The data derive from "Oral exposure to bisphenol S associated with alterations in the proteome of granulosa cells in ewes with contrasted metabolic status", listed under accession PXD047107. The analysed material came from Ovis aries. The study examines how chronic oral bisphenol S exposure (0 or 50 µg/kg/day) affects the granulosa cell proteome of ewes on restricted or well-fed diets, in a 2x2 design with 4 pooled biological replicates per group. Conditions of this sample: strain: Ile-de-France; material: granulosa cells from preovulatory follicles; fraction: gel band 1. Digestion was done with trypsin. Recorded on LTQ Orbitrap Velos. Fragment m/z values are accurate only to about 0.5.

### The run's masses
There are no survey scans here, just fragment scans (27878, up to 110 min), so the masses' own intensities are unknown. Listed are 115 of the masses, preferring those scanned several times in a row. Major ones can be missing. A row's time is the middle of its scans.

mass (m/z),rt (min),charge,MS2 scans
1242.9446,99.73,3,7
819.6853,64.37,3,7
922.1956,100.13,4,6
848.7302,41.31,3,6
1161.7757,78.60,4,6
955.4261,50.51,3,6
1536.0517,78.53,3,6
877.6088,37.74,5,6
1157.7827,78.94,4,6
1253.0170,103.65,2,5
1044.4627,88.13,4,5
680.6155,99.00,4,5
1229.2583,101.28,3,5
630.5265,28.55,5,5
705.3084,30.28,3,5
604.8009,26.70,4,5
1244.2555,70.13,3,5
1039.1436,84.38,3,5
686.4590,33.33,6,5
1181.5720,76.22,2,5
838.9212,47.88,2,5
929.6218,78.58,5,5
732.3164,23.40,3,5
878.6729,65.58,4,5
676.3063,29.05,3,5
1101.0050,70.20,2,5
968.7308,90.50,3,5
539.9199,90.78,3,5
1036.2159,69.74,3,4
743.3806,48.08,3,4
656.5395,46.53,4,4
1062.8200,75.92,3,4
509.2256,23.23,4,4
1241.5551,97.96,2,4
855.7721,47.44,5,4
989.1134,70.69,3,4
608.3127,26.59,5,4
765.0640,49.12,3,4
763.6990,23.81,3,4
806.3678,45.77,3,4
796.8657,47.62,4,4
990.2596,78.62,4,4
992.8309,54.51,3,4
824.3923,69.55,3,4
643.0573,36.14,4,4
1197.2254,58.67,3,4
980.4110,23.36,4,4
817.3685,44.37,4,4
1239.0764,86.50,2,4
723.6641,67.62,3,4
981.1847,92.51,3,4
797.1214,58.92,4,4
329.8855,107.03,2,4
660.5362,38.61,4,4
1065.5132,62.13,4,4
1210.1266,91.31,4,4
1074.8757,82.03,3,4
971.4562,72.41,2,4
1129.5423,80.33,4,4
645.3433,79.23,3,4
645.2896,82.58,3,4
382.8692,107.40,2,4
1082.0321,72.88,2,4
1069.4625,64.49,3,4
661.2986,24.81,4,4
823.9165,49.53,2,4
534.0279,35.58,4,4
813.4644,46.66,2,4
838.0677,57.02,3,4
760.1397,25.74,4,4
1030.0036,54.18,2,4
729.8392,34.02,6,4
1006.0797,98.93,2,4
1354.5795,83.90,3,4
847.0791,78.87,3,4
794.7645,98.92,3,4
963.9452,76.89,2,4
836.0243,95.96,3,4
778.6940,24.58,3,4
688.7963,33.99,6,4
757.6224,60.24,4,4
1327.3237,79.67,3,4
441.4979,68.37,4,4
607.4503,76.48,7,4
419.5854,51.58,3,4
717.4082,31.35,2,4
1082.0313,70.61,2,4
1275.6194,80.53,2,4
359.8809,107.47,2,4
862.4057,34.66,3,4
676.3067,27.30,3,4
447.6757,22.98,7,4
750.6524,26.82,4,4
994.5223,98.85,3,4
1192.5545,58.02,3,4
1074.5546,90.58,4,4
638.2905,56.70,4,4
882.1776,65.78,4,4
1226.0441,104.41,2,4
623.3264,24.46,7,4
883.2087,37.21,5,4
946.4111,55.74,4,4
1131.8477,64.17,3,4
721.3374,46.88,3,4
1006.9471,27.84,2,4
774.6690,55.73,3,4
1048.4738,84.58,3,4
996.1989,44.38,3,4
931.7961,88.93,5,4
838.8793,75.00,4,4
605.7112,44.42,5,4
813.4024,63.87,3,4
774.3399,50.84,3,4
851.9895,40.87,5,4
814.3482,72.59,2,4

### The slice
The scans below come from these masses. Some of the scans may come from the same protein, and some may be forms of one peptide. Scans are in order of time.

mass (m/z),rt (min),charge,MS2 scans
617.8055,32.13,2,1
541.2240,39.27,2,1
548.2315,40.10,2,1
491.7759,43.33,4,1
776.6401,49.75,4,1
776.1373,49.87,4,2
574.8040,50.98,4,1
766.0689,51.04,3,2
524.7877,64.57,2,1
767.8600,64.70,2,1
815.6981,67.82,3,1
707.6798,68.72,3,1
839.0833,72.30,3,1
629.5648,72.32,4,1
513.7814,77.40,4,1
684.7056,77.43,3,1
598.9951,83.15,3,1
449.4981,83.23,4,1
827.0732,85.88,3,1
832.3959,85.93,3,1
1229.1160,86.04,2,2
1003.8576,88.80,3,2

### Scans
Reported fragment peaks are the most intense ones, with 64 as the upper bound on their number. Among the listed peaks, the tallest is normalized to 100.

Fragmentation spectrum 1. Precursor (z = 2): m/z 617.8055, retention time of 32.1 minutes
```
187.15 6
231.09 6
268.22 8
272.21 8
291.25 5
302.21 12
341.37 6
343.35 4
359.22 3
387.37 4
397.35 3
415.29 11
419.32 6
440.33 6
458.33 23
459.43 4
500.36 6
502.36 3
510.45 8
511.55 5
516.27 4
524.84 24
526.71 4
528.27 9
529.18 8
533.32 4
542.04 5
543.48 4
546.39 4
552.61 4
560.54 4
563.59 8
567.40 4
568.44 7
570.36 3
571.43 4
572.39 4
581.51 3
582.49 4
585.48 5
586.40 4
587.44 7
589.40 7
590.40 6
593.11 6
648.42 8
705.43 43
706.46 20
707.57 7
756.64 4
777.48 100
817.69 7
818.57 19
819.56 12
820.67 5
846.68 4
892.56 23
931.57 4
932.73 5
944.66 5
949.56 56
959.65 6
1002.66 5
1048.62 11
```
Plausible peptides: {"VSVGDPNFQGSK": "firm, 99%"}
Protein: Complement C2 (JEQ12_010483, A0A835ZVB8)
Annotation: 187.15: b2 | 268.22: b3-H2O | 291.25: y3 | 343.35: b4 | 419.32: y4 | 440.33: b5-H2O | 458.33: b5 | 459.43: b5 isotope | 524.84: y10^2+ | 568.44: y11^2+ | 777.48: y7 | 892.56: y8 | 931.57: y9-H2O | 944.66: b9 | 949.56: y9 | 1048.62: y10

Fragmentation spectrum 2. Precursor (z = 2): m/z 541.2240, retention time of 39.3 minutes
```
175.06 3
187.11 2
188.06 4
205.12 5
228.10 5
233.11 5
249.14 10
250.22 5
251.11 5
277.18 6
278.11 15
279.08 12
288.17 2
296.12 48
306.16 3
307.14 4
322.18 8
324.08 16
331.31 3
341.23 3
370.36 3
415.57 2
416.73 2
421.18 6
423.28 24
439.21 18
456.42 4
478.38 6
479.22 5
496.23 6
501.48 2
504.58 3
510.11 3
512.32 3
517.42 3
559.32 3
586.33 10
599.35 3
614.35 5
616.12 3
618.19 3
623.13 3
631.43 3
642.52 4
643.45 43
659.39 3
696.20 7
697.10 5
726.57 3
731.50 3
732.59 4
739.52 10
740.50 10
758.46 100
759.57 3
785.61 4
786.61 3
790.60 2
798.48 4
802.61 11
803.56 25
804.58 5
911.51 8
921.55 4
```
Plausible peptides: {"C(+57.02)YDGYTFR": "firm, 99%"}
Protein: Complement C2 (JEQ12_010483, A0A835ZVB8)
Annotation: 296.12: a2 | 306.16: b2-H2O | 322.18: y2 or y5^2+ | 324.08: b2 | 421.18: b3-H2O | 423.28: y3 | 439.21: b3 | 496.23: b4 | 586.33: y4 | 643.45: y5 | 659.39: b5 | 758.46: y6 | 759.57: y6 isotope | 921.55: y7

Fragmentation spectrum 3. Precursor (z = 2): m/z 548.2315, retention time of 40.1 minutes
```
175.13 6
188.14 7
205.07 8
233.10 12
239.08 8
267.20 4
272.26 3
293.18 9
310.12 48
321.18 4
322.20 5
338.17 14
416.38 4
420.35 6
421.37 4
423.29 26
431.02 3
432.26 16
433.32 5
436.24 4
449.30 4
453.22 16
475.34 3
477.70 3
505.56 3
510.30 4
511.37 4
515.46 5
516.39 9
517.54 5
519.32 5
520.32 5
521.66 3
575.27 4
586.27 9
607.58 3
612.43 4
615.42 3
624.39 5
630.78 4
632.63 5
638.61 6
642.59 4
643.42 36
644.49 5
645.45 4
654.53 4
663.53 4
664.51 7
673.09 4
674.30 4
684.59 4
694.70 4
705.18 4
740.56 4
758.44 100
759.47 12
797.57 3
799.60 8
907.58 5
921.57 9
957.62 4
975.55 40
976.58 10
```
Relative to scan 2, this peptide measures about 14.01 Da heavier. Shared peaks include that scan's y3, y4, y5, y6 and y7. Shifted by that mass: that scan's b2 to 338.17, b3 to 453.22, b4 to 510.30.
Plausible peptides: {"C(+71.04)YDGYTFR": "fair, 75%"}
Protein: Complement C2 (JEQ12_010483, A0A835ZVB8), if the peptide is right
Annotation: 175.13: y1 | 310.12: a2 | 322.20: y2 | 338.17: b2 | 423.29: y3 | 453.22: b3 | 510.30: b4 | 586.27: y4 | 643.42: y5 | 644.49: y5 isotope | 758.44: y6 | 759.47: y6 isotope | 921.57: y7

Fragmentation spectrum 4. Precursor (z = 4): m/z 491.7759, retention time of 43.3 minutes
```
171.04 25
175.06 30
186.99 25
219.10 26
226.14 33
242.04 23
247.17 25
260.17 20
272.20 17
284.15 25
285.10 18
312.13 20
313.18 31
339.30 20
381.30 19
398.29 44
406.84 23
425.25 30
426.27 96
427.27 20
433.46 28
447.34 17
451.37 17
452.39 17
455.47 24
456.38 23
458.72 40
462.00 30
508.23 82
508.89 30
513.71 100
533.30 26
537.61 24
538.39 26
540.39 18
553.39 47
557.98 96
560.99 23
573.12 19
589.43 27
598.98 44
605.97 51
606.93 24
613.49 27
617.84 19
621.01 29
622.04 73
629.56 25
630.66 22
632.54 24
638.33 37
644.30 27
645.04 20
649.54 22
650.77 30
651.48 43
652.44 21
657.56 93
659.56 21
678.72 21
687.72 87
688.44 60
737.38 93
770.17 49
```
Plausible peptides: {"LGLAAPQAQVVLHQPEHR": "firm, 99%"}
Protein: Solute carrier family 38 member 10 (SLC38A10, A0AC11CNZ9)
Annotation: 171.04: b2 | 175.06: y1 | 284.15: b3 | 312.13: y2 | 426.27: b5 | 427.27: b5 isotope | 513.71: y13^3+ | 538.39: y4 | 557.98: y9^2+ | 598.98: y16^3+ | 622.04: y10^2+ | 651.48: b7 | 652.44: b7 isotope | 657.56: y11^2+ | 770.17: y13^2+

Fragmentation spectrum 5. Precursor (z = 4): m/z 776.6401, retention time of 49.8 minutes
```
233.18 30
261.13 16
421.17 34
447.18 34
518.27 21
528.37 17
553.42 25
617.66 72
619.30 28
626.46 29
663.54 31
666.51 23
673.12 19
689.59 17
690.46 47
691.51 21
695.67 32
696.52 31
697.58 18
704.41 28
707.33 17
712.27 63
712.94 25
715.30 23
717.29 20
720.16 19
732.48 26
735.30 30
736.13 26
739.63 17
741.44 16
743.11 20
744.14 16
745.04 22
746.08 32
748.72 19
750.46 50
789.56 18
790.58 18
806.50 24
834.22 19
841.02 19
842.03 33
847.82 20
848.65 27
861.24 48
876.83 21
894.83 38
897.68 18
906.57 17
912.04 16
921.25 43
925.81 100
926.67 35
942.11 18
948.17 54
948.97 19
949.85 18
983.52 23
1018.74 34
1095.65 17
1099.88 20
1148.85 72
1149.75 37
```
Plausible peptides: {"FLC(+57.02)TGGVAPYADPNTC(+57.02)KGDSGGPLIIHKR via the M+2 peak": "good, 95%"}
Protein: Complement C2 (JEQ12_010483, A0A835ZVB8)
Annotation: 233.18: a2 | 261.13: b2 | 421.17: b3 | 553.42: y4 | 617.66: y17^3+ | 666.51: y5 | 689.59: y13^2+ | 707.33: a7 | 717.29: b7-H2O | 732.48: b14^2+ | 735.30: b7 | 806.50: b8 | 842.03: y24^3+ | 876.83: y16^2+ or y7 | 894.83: y26^3+ | 925.81: y17^2+ | 948.17: y27^3+ | 1018.74: y19^2+ | 1148.85: y21^2+

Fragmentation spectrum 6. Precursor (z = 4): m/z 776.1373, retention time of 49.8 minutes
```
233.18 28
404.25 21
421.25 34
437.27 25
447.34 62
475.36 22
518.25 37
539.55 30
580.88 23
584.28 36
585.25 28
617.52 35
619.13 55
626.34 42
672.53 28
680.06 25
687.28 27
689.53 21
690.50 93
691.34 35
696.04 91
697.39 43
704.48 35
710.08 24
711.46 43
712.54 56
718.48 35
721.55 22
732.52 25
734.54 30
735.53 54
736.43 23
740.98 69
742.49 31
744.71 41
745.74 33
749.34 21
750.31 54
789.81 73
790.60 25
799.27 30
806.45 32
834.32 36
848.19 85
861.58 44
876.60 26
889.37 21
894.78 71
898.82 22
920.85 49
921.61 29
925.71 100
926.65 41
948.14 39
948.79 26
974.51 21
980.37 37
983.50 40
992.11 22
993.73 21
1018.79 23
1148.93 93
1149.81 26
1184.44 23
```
Plausible peptides: {"FLC(+57.02)TGGVAPYADPNTC(+57.02)KGDSGGPLIIHKR": "good, 90%"}
Protein: Complement C2 (JEQ12_010483, A0A835ZVB8)
Annotation: 233.18: a2 | 421.25: b3 | 539.55: y10^2+ | 617.52: y17^3+ | 689.53: y13^2+ | 732.52: b14^2+ | 735.53: b7 | 736.43: b7 isotope | 789.81: y22^3+ | 806.45: b8 | 876.60: y7 | 894.78: y26^3+ | 925.71: y17^2+ | 948.14: y27^3+ | 1018.79: y19^2+ | 1148.93: y21^2+ | 1184.44: y22^2+

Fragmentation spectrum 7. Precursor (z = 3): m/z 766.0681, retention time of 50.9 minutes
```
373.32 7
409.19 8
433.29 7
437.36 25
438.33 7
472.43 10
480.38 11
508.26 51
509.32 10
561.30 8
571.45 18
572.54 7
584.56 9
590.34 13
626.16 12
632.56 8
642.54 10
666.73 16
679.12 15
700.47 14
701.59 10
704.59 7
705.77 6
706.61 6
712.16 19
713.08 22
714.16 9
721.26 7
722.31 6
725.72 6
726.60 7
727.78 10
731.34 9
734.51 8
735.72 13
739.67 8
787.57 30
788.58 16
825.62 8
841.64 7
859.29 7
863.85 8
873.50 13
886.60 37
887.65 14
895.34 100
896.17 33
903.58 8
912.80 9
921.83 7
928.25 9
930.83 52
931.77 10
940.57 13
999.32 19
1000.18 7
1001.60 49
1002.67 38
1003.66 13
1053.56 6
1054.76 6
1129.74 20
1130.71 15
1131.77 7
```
Plausible peptides: {"DALHAPGYDKVKDVSEVVTPR": "firm, 99%"}
Protein: Complement C2 (JEQ12_010483, A0A835ZVB8)
Annotation: 373.32: y3 | 437.36: b4 | 438.33: b4 isotope | 472.43: y4 | 480.38: a5 | 508.26: b5 | 509.32: b5 isotope | 571.45: y5 | 572.54: y5 isotope | 584.56: b11^2+ | 666.73: y18^3+ | 679.12: y12^2+ | 700.47: y6 | 787.57: y7 | 788.58: y7 isotope | 825.62: b8 | 863.85: b16^2+ | 886.60: y8 | 887.65: y8 isotope | 895.34: y16^2+ | 930.83: y17^2+ | 940.57: b9 | 999.32: y18^2+ | 1001.60: y9 | 1002.67: y9 isotope | 1129.74: y10 | 1130.71: y10 isotope

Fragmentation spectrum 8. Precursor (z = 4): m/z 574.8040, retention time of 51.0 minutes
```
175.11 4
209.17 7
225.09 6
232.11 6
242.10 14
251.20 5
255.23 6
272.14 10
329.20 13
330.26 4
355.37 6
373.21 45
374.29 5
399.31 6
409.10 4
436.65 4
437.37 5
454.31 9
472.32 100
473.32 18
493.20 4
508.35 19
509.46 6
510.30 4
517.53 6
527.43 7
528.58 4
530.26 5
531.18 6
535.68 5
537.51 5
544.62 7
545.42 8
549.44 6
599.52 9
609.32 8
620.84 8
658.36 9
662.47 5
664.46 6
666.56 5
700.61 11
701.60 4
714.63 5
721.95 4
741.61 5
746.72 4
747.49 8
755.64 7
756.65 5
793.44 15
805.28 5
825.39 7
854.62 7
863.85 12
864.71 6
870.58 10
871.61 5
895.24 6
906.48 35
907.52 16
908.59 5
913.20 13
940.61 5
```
The same neutral mass as scan 7, at another charge and at about the same time. Shared peaks include that scan's b4, b5, b8, b16^2+, y3, y4 and y6.
Plausible peptides: {"DALHAPGYDKVKDVSEVVTPR": "firm, 99%"}
Protein: Complement C2 (JEQ12_010483, A0A835ZVB8)
Annotation: 175.11: y1 | 272.14: y2 | 373.21: y3 | 374.29: y3 isotope | 437.37: b4 | 454.31: y4-H2O | 472.32: y4 | 473.32: y4 isotope | 508.35: b5 | 509.46: b5 isotope | 662.47: b7 | 700.61: y6 | 701.60: y6 isotope | 825.39: b8 | 863.85: b16^2+ | 913.20: b17^2+

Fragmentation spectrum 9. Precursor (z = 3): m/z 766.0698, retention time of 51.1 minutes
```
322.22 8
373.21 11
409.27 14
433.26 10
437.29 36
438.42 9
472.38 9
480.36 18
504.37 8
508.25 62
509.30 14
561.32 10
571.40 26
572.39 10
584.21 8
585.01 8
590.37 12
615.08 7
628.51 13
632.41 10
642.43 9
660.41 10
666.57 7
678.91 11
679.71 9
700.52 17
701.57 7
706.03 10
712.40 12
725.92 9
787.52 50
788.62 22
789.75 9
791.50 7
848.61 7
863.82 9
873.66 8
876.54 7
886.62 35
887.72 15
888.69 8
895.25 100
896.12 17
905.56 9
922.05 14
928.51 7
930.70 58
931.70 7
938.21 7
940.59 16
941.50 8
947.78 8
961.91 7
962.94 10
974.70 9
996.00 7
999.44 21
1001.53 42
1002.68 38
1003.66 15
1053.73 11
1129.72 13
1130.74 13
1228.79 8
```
Same neutral mass as scan 8, at another charge and at about the same time. The peaks in common include scan 8's b4, b5, b16^2+, y3, y4 and y6.
Plausible peptides: {"DALHAPGYDKVKDVSEVVTPR": "firm, 99%"}
Protein: Complement C2 (JEQ12_010483, A0A835ZVB8)
Annotation: 373.21: y3 | 409.27: a4 | 437.29: b4 | 438.42: b4 isotope | 472.38: y4 | 480.36: a5 | 508.25: b5 | 509.30: b5 isotope | 571.40: y5 | 572.39: y5 isotope | 666.57: y18^3+ | 678.91: y12^2+ | 700.52: y6 | 701.57: y6 isotope | 706.03: b13^2+ | 787.52: y7 | 788.62: y7 isotope | 863.82: b16^2+ | 886.62: y8 | 887.72: y8 isotope | 895.25: y16^2+ | 930.70: y17^2+ | 940.59: b9 | 941.50: b9 isotope | 999.44: y18^2+ | 1001.53: y9 | 1129.72: y10 | 1228.79: y11

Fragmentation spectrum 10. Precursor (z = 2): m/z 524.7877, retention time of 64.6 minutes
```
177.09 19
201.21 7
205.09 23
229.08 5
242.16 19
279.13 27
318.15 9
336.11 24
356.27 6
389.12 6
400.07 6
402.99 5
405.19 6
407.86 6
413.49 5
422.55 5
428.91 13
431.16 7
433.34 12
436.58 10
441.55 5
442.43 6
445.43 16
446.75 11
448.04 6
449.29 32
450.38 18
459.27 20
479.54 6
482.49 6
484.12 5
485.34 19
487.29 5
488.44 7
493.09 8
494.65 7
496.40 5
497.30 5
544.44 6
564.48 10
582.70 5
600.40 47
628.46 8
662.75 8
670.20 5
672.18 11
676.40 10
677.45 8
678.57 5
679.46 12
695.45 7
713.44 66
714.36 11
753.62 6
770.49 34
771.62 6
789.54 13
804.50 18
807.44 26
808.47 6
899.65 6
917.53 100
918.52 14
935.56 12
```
Plausible peptides: {"LKNEDLGFL": "firm, 99%"}
Protein: Complement C2 (JEQ12_010483, A0A835ZVB8)
Annotation: 242.16: b2 | 279.13: y2 | 318.15: y3-H2O | 336.11: y3 | 356.27: b3 | 449.29: y4 | 459.27: b8^2+ or y8-H2O^2+ | 485.34: b4 | 564.48: y5 | 600.40: b5 | 695.45: b6-H2O | 713.44: b6 | 714.36: b6 isotope | 770.49: b7 | 771.62: b7 isotope | 807.44: y7 | 808.47: y7 isotope | 899.65: b8-H2O | 917.53: b8 | 935.56: y8

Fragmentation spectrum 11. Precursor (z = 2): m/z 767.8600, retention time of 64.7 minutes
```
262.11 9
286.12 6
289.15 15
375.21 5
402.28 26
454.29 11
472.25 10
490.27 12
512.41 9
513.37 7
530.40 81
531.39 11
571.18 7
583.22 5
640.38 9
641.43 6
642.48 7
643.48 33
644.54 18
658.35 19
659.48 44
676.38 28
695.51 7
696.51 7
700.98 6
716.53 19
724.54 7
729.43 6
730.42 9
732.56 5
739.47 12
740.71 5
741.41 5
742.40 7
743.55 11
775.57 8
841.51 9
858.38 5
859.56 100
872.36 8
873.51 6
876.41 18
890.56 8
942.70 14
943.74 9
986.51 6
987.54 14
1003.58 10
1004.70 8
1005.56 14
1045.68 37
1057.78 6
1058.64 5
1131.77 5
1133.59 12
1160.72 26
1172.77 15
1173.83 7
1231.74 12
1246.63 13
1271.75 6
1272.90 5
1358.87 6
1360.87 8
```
Plausible peptides: {"SSEADWVTEQLNR": "firm, 99%"}
Protein: Complement C2 (JEQ12_010483, A0A835ZVB8)
Annotation: 286.12: b3-H2O | 289.15: y2 | 375.21: b4 | 402.28: y3 | 472.25: b5-H2O | 490.27: b5 | 512.41: y4-H2O | 530.40: y4 | 531.39: y4 isotope | 642.48: y5-NH3 | 658.35: b6-H2O | 659.48: y5 | 676.38: b6 | 724.54: y12^2+ | 742.40: y6-H2O | 743.55: y6-NH3 | 775.57: b7 | 841.51: y7-H2O | 858.38: b8-H2O | 859.56: y7 | 876.41: b8 | 987.54: b9-H2O | 1005.56: b9 | 1045.68: y8 | 1133.59: b10 | 1160.72: y9 | 1231.74: y10 | 1246.63: b11 | 1360.87: y11 or b12

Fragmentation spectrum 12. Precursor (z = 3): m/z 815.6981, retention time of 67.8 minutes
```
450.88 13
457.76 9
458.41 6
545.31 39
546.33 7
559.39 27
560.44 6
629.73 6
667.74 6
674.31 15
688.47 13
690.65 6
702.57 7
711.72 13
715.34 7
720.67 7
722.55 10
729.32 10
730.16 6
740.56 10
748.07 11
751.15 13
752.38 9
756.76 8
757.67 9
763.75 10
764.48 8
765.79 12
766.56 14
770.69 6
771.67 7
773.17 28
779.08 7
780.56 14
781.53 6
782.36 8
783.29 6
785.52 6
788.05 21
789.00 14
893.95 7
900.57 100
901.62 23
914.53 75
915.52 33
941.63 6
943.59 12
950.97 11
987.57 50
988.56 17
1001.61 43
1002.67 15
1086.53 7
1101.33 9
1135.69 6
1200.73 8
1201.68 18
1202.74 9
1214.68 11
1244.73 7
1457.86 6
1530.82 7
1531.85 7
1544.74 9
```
Plausible peptides: {"QPEHRADPAGGQGGWQGGHAEM(+15.99)R": "speculative, 30%"}
Protein: Solute carrier family 38 member 10 (SLC38A10, A0AC11CNZ9), if the peptide is right
Annotation: 702.57: b6-NH3 | 722.55: y14^2+ | 893.95: b18^2+ | 914.53: b8-NH3 | 915.52: b8-NH3 isotope | 1201.68: y11 | 1202.74: y11 isotope | 1244.73: b12 | 1544.74: b15

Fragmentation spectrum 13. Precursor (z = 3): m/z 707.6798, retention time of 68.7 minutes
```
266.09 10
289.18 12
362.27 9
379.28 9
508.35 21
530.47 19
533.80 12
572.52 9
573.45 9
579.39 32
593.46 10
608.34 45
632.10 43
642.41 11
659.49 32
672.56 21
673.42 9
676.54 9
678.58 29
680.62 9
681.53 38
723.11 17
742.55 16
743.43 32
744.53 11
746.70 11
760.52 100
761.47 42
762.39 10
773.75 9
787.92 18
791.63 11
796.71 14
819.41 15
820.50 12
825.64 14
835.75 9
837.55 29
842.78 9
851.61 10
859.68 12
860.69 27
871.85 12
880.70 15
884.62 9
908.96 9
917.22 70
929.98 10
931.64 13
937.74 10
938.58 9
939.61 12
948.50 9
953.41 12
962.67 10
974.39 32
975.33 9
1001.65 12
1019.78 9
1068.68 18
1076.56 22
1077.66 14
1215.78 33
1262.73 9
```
Against scan 11, the neutral mass is about 586.31 Da heavier. Recurring here: scan 11's y2, y4, y5 and y7. Moved by the same mass: scan 11's b5 to 1076.56 (b10 here), b6 to 1262.73 (b11 here).
Plausible peptides: {"VFDPKSSEADWVTEQLNR": "firm, 99%"}
Protein: Complement C2 (JEQ12_010483, A0A835ZVB8)
Annotation: 289.18: y2 | 362.27: b3 | 530.47: y4 | 632.10: b11^2+ | 642.41: y5-NH3 | 659.49: y5 | 723.11: b13-H2O^2+ | 743.43: y6-NH3 or b7-H2O | 760.52: y6 | 796.71: b14^2+ | 851.61: b15-H2O^2+ | 859.68: y7 | 860.69: b15^2+ | 880.70: y15^2+ | 917.22: b16^2+ | 974.39: b17^2+ | 1076.56: b10 | 1077.66: b10 isotope | 1262.73: b11

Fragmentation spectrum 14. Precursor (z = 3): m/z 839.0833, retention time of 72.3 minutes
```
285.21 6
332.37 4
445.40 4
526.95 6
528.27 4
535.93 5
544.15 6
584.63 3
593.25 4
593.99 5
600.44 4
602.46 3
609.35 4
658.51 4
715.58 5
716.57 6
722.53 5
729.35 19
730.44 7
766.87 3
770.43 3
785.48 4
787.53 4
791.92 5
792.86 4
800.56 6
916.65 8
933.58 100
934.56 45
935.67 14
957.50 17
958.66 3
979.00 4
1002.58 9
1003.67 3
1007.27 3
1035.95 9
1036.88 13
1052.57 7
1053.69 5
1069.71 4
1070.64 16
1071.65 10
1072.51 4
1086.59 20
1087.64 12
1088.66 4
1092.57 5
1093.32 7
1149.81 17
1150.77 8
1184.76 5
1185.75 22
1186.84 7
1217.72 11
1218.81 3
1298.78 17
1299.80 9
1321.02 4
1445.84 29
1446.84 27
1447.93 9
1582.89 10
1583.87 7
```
Plausible peptides: {"RQEWEVEEVLFHPNYNLNAK": "firm, 99%"}
Protein: Complement C2 (JEQ12_010483, A0A835ZVB8)
Annotation: 285.21: b2 | 332.37: y3 | 445.40: y4 | 535.93: y9^2+ | 600.44: b4 | 609.35: y10^2+ | 715.58: y12^2+ | 722.53: y6 | 729.35: b5 | 730.44: b5 isotope | 791.92: b12^2+ | 933.58: y8 | 934.56: y8 isotope | 957.50: b7 | 979.00: b15^2+ | 1035.95: b16^2+ | 1052.57: y9-H2O | 1070.64: y9 | 1071.65: y9 isotope | 1086.59: b8 | 1087.64: b8 isotope | 1092.57: b17^2+ | 1149.81: b18^2+ | 1185.75: b9 | 1186.84: b9 isotope | 1217.72: y10 | 1218.81: y10 isotope | 1298.78: b10 | 1299.80: b10 isotope | 1445.84: b11 | 1446.84: b11 isotope | 1582.89: b12 | 1583.87: b12 isotope

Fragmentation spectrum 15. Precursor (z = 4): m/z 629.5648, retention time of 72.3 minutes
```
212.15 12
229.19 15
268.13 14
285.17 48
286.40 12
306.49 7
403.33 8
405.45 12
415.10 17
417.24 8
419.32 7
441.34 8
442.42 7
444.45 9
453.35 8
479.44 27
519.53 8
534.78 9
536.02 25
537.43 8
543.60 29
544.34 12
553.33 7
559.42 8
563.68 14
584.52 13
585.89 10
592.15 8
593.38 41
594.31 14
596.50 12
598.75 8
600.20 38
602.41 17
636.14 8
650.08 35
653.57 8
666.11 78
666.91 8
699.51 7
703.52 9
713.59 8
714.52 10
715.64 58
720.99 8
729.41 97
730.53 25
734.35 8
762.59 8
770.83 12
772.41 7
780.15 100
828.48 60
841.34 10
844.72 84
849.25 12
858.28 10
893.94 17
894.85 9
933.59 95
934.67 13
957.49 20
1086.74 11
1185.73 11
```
The same neutral mass as scan 14, at another charge and at about the same time. The peaks in common include scan 14's b2, b4, b5, b7, y8, y9^2+ and y12^2+.
Plausible peptides: {"RQEWEVEEVLFHPNYNLNAK": "firm, 99%"}
Protein: Complement C2 (JEQ12_010483, A0A835ZVB8)
Annotation: 268.13: b2-NH3 | 285.17: b2 | 415.10: b6^2+ | 444.45: y11^3+ | 479.44: b7^2+ | 536.02: y9^2+ | 559.42: y5 | 563.68: y14^3+ | 593.38: b9^2+ | 596.50: y15^3+ | 598.75: b14^3+ | 600.20: b4 | 650.08: b10^2+ | 666.11: y11^2+ | 714.52: b11-H2O^2+ | 715.64: y12^2+ | 729.41: b5 | 730.53: b5 isotope | 780.15: y13^2+ | 828.48: b6 | 844.72: y14^2+ | 893.94: y15^2+ | 933.59: y8 | 934.67: y8 isotope | 957.49: b7

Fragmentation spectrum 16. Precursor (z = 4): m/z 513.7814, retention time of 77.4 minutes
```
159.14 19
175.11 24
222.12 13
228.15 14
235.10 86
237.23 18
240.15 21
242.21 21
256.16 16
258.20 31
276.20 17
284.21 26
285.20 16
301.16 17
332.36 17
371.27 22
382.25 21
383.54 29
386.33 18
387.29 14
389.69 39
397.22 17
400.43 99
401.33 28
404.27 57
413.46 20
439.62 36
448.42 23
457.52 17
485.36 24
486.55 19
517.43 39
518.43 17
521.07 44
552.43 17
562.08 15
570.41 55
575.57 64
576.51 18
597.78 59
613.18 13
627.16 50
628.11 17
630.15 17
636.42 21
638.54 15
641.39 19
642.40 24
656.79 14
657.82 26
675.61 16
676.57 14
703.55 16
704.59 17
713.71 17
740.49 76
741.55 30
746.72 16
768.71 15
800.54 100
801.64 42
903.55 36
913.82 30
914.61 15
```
Plausible peptides: {"DFHINLYHVLPWLKEK": "firm, 99%"}
Protein: Complement C2 (JEQ12_010483, A0A835ZVB8)
Annotation: 159.14: imm(W) | 235.10: a2 | 276.20: y2 | 382.25: b3-H2O | 386.33: y3-H2O | 404.27: y3 | 457.52: y7^2+ | 485.36: a4 | 517.43: y4 | 518.43: y4 isotope | 521.07: b8^2+ | 570.41: b9^2+ | 575.57: y9^2+ | 597.78: y14^3+ | 627.16: b10^2+ | 675.61: b11^2+ | 703.55: y5 | 713.71: y11^2+ | 740.49: b6 | 741.55: b6 isotope | 768.71: b12^2+ | 800.54: y6 | 801.64: y6 isotope | 903.55: b7 | 913.82: y7

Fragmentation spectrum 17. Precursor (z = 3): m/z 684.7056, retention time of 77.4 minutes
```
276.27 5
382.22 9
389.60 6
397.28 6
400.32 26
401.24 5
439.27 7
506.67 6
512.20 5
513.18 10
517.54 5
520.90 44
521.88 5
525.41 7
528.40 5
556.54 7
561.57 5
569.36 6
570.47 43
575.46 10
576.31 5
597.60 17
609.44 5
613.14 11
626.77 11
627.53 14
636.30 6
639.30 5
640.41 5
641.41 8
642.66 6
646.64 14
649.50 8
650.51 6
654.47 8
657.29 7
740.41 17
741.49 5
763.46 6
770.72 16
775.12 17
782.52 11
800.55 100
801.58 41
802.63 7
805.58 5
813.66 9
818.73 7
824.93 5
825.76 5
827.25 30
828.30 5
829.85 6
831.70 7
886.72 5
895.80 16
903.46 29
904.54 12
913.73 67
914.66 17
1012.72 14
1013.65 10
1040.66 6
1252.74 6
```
Same neutral mass as scan 16, in a different charge state and at about the same time. Shared peaks include that scan's b9^2+, b10^2+, y2, y4, y6, y7, y9^2+ and y14^3+.
Plausible peptides: {"DFHINLYHVLPWLKEK": "firm, 99%"}
Protein: Complement C2 (JEQ12_010483, A0A835ZVB8)
Annotation: 276.27: y2 | 382.22: b3-H2O | 400.32: b3 | 401.24: b3 isotope | 517.54: y4 | 520.90: b8^2+ | 570.47: b9^2+ | 575.46: y9^2+ | 597.60: y14^3+ | 609.44: b5-H2O | 626.77: b10^2+ | 646.64: y15^3+ | 740.41: b6 | 741.49: b6 isotope | 770.72: y12^2+ | 782.52: y6-H2O | 800.55: y6 | 801.58: y6 isotope | 824.93: b13^2+ | 827.25: y13^2+ | 895.80: y14^2+ | 903.46: b7 | 904.54: b7 isotope | 913.73: y7 | 914.66: y7 isotope | 1012.72: y8 | 1013.65: y8 isotope | 1040.66: b8 | 1252.74: b10

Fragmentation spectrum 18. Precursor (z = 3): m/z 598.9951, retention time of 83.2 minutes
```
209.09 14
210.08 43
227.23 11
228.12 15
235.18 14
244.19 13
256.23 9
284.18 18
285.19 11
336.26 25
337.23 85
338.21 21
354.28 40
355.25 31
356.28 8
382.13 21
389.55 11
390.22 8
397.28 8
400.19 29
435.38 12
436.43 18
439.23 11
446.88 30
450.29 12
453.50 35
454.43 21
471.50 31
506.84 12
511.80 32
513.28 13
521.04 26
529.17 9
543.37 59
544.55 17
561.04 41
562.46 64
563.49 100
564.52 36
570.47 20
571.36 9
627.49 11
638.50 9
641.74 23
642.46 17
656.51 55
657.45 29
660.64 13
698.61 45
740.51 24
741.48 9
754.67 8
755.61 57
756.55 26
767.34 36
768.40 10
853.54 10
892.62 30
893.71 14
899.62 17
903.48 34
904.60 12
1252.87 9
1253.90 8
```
Compared with scan 17, this peptide measures about 257.13 Da lighter. The peaks in common include that scan's b3, b6, b7, b8^2+, b9^2+ and b10. Moved by the same mass, divided by the ion's charge: scan 17's y6 to 543.37 (y4 here), y7 to 656.51 (y5 here), y8 to 755.61 (y6 here), y9^2+ to 446.88 (y7^2+ here), y13^2+ to 698.61 (y11^2+ here).
Plausible peptides: {"DFHINLYHVLPWLK": "firm, 99%"}
Protein: Complement C2 (JEQ12_010483, A0A835ZVB8)
Annotation: 235.18: a2 | 382.13: b3-H2O | 390.22: y9^3+ | 400.19: b3 | 446.88: y7^2+ | 511.80: y12^3+ or b8-H2O^2+ | 513.28: b4 | 521.04: b8^2+ | 543.37: y4 | 544.55: y4 isotope | 561.04: y13^3+ | 570.47: b9^2+ | 638.50: y5-H2O | 656.51: y5 | 657.45: y5 isotope | 698.61: y11^2+ | 740.51: b6 | 741.48: b6 isotope | 755.61: y6 | 756.55: y6 isotope | 767.34: y12^2+ | 892.62: y7 | 893.71: y7 isotope | 903.48: b7 | 904.60: b7 isotope | 1252.87: b10 | 1253.90: b10 isotope

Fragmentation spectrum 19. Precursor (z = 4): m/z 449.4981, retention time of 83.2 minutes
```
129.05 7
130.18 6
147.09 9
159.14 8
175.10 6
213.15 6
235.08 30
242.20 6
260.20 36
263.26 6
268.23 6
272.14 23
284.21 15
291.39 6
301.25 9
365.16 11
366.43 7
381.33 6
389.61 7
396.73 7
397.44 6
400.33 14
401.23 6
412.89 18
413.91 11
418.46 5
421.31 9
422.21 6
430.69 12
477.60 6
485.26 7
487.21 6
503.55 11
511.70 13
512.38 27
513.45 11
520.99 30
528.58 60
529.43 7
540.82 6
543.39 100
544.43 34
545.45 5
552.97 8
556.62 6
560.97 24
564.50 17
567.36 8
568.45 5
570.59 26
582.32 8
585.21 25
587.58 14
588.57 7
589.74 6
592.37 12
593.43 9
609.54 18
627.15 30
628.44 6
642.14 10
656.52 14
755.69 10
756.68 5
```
Same neutral mass as scan 18, at another charge and at about the same time. Recurring here: scan 18's b3, b8^2+, b9^2+, y4, y5, y6 and y13^3+.
Plausible peptides: {"DFHINLYHVLPWLK": "firm, 99%"}
Protein: Complement C2 (JEQ12_010483, A0A835ZVB8)
Annotation: 147.09: y1 | 159.14: imm(W) | 235.08: a2 | 242.20: y2-H2O | 260.20: y2 | 263.26: b2 | 400.33: b3 | 511.70: b8-H2O^2+ or y12^3+ | 520.99: b8^2+ | 528.58: y8^2+ | 543.39: y4 | 544.43: y4 isotope | 560.97: y13^3+ | 570.59: b9^2+ | 585.21: y9^2+ | 627.15: b10^2+ or b5 | 642.14: y10^2+ | 656.52: y5 | 755.69: y6 | 756.68: y6 isotope

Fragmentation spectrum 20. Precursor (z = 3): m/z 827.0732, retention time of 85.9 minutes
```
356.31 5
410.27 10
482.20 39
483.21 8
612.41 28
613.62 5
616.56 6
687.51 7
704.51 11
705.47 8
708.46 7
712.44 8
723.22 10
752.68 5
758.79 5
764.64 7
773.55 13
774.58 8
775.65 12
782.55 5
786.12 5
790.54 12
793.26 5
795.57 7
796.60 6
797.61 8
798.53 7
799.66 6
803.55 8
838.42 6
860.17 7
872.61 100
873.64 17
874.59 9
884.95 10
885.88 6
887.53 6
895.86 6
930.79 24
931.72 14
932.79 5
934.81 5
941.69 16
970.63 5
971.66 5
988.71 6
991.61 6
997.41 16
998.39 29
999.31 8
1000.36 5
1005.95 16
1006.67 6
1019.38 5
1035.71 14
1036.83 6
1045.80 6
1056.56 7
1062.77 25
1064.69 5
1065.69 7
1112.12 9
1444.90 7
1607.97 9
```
Plausible peptides: no peptide assigned

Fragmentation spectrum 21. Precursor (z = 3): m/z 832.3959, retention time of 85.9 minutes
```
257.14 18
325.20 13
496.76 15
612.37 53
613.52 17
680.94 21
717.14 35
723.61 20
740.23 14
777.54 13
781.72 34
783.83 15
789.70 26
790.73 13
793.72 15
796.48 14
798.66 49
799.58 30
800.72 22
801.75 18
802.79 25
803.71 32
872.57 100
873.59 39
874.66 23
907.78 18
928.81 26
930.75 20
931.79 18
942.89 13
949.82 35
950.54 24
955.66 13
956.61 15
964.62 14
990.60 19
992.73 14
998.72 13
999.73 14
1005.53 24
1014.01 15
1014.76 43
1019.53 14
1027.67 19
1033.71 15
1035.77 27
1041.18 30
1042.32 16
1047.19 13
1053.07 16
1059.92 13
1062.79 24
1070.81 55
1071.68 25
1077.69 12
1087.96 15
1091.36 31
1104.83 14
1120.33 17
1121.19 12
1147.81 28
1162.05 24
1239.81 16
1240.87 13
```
Plausible peptides: {"AGQVLEYLC(+57.02)PSGFYPYPVQIR with a calcium ion in place of two protons (+37.947 Da); the site is not settled": "tentative, 40%"}
Protein: Complement C2 (JEQ12_010483, A0A835ZVB8), if the peptide is right
Annotation: 257.14: b3 | 612.37: y5 | 613.52: y5 isotope | 803.71: b14-H2O^2+ | 872.57: y7 | 873.59: y7 isotope | 930.75: y15^2+ | 942.89: b16^2+ | 1014.01: y16^2+ | 1035.77: y8 | 1070.81: y17^2+ | 1104.83: b19^2+ | 1120.33: y18^2+ | 1239.81: y10 | 1240.87: y10 isotope

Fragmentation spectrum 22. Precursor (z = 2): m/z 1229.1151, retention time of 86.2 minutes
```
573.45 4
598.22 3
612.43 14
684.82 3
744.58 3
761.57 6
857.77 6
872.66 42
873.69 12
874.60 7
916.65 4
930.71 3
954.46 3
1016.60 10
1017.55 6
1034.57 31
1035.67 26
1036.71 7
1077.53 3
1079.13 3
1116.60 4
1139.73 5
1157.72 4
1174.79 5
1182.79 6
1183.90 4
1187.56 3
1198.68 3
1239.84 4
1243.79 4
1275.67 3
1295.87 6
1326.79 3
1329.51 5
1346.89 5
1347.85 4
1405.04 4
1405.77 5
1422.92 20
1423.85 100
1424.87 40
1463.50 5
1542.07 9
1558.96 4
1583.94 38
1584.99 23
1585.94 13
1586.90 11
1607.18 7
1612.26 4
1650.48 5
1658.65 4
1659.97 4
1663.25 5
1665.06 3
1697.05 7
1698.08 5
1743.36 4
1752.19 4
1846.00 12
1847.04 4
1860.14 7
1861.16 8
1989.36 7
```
Plausible peptides: {"AGQVLEYLC(+57.02)PSGFYPYPVQIR": "firm, 99%"}
Protein: Complement C2 (JEQ12_010483, A0A835ZVB8)
Annotation: 612.43: y5 | 744.58: b7-NH3 | 761.57: b7 | 872.66: y7 | 873.69: y7 isotope | 874.60: b8 | 930.71: y15^2+ | 1016.60: b9-H2O | 1034.57: b9 | 1035.67: y8 | 1036.71: y8 isotope | 1182.79: y9 | 1183.90: y9 isotope | 1239.84: y10 | 1275.67: b12 | 1326.79: y11 | 1405.77: b13-NH3 | 1422.92: b13 | 1423.85: y12 | 1424.87: y12 isotope | 1583.94: y13 | 1584.99: y13 isotope | 1585.94: b14 | 1586.90: b14 isotope | 1665.06: b15-H2O | 1697.05: y14 | 1698.08: y14 isotope | 1846.00: b16 | 1847.04: b16 isotope | 1860.14: y15 | 1861.16: y15 isotope

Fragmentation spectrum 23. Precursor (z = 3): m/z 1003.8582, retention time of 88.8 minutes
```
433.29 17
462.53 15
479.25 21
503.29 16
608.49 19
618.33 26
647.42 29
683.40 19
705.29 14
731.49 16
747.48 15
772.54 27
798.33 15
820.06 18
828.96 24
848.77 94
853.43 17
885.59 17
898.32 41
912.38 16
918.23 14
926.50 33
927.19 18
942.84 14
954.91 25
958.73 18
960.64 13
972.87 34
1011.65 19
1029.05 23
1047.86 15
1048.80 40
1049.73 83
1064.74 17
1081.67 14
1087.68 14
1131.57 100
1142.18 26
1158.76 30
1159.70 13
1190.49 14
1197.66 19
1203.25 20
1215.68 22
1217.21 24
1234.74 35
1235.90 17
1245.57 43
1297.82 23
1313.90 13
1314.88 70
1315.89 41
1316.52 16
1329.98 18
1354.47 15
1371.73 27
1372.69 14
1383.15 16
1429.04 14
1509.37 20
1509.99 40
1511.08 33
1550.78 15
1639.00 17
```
Plausible peptides: {"EDYLDIYVFGVGPLVNQENINALASKK": "firm, 99%"}
Protein: Complement C2 (JEQ12_010483, A0A835ZVB8)
Annotation: 433.29: y4 | 503.29: b4-H2O | 618.33: b5-H2O or y18^3+ | 731.49: y7 | 820.06: y15^2+ | 848.77: y16^2+ | 898.32: y17^2+ or b16^2+ | 912.38: b7 | 926.50: y18^2+ | 958.73: y9 | 1011.65: b8 | 1049.73: y20^2+ | 1087.68: y10 | 1131.57: y21^2+ | 1158.76: b9 | 1159.70: b9 isotope | 1215.68: y11 or b10 | 1245.57: y23^2+ | 1314.88: b11 | 1315.89: b11 isotope | 1329.98: y12 | 1371.73: b12 | 1372.69: b12 isotope | 1429.04: y13 | 1639.00: y15

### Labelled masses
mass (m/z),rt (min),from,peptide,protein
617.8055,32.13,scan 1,VSVGDPNFQGSK,Complement C2 (A0A835ZVB8)
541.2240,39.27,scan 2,C(+57.02)YDGYTFR,Complement C2 (A0A835ZVB8)
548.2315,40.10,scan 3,C(+71.04)YDGYTFR (uncertain),"Complement C2 (A0A835ZVB8), if the peptide is right"
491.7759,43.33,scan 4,LGLAAPQAQVVLHQPEHR,SLC38A10
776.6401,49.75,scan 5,FLC(+57.02)TGGVAPYADPNTC(+57.02)KGDSGGPLIIHKR via the M+2 peak,Complement C2 (A0A835ZVB8)
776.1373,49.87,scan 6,FLC(+57.02)TGGVAPYADPNTC(+57.02)KGDSGGPLIIHKR,Complement C2 (A0A835ZVB8)
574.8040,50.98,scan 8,DALHAPGYDKVKDVSEVVTPR,Complement C2 (A0A835ZVB8)
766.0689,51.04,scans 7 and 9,DALHAPGYDKVKDVSEVVTPR,Complement C2 (A0A835ZVB8)
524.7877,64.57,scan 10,LKNEDLGFL,Complement C2 (A0A835ZVB8)
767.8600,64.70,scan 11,SSEADWVTEQLNR,Complement C2 (A0A835ZVB8)
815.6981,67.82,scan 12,QPEHRADPAGGQGGWQGGHAEM(+15.99)R (only a guess),"SLC38A10, if the peptide is right"
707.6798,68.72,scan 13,VFDPKSSEADWVTEQLNR,Complement C2 (A0A835ZVB8)
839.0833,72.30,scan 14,RQEWEVEEVLFHPNYNLNAK,Complement C2 (A0A835ZVB8)
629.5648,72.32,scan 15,RQEWEVEEVLFHPNYNLNAK,Complement C2 (A0A835ZVB8)
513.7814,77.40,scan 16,DFHINLYHVLPWLKEK,Complement C2 (A0A835ZVB8)
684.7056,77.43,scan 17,DFHINLYHVLPWLKEK,Complement C2 (A0A835ZVB8)
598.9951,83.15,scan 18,DFHINLYHVLPWLK,Complement C2 (A0A835ZVB8)
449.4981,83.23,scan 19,DFHINLYHVLPWLK,Complement C2 (A0A835ZVB8)
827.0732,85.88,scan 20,not assigned,-
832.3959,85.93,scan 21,"AGQVLEYLC(+57.02)PSGFYPYPVQIR plus a calcium ion in place of two protons (+37.947 Da), site not determined (only a guess)","Complement C2 (A0A835ZVB8), if the peptide is right"
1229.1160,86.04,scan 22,AGQVLEYLC(+57.02)PSGFYPYPVQIR,Complement C2 (A0A835ZVB8)
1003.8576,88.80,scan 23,EDYLDIYVFGVGPLVNQENINALASKK,Complement C2 (A0A835ZVB8)

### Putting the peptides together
- Scans 1, 2, 5, 6, 7, 8, 9, 10, 11, 13, 14, 15, 16, 17, 18, 19, 22 and 23: 12 peptides of Complement C2 (JEQ12_010483, A0A835ZVB8). These scans cover residues 450-461, 639-659, 716-723, 909-926, 1005-1031, 1130-1149, 1244-1293 and 1322-1346 of its 1346 residues. Scans 3 and 21 may belong here too.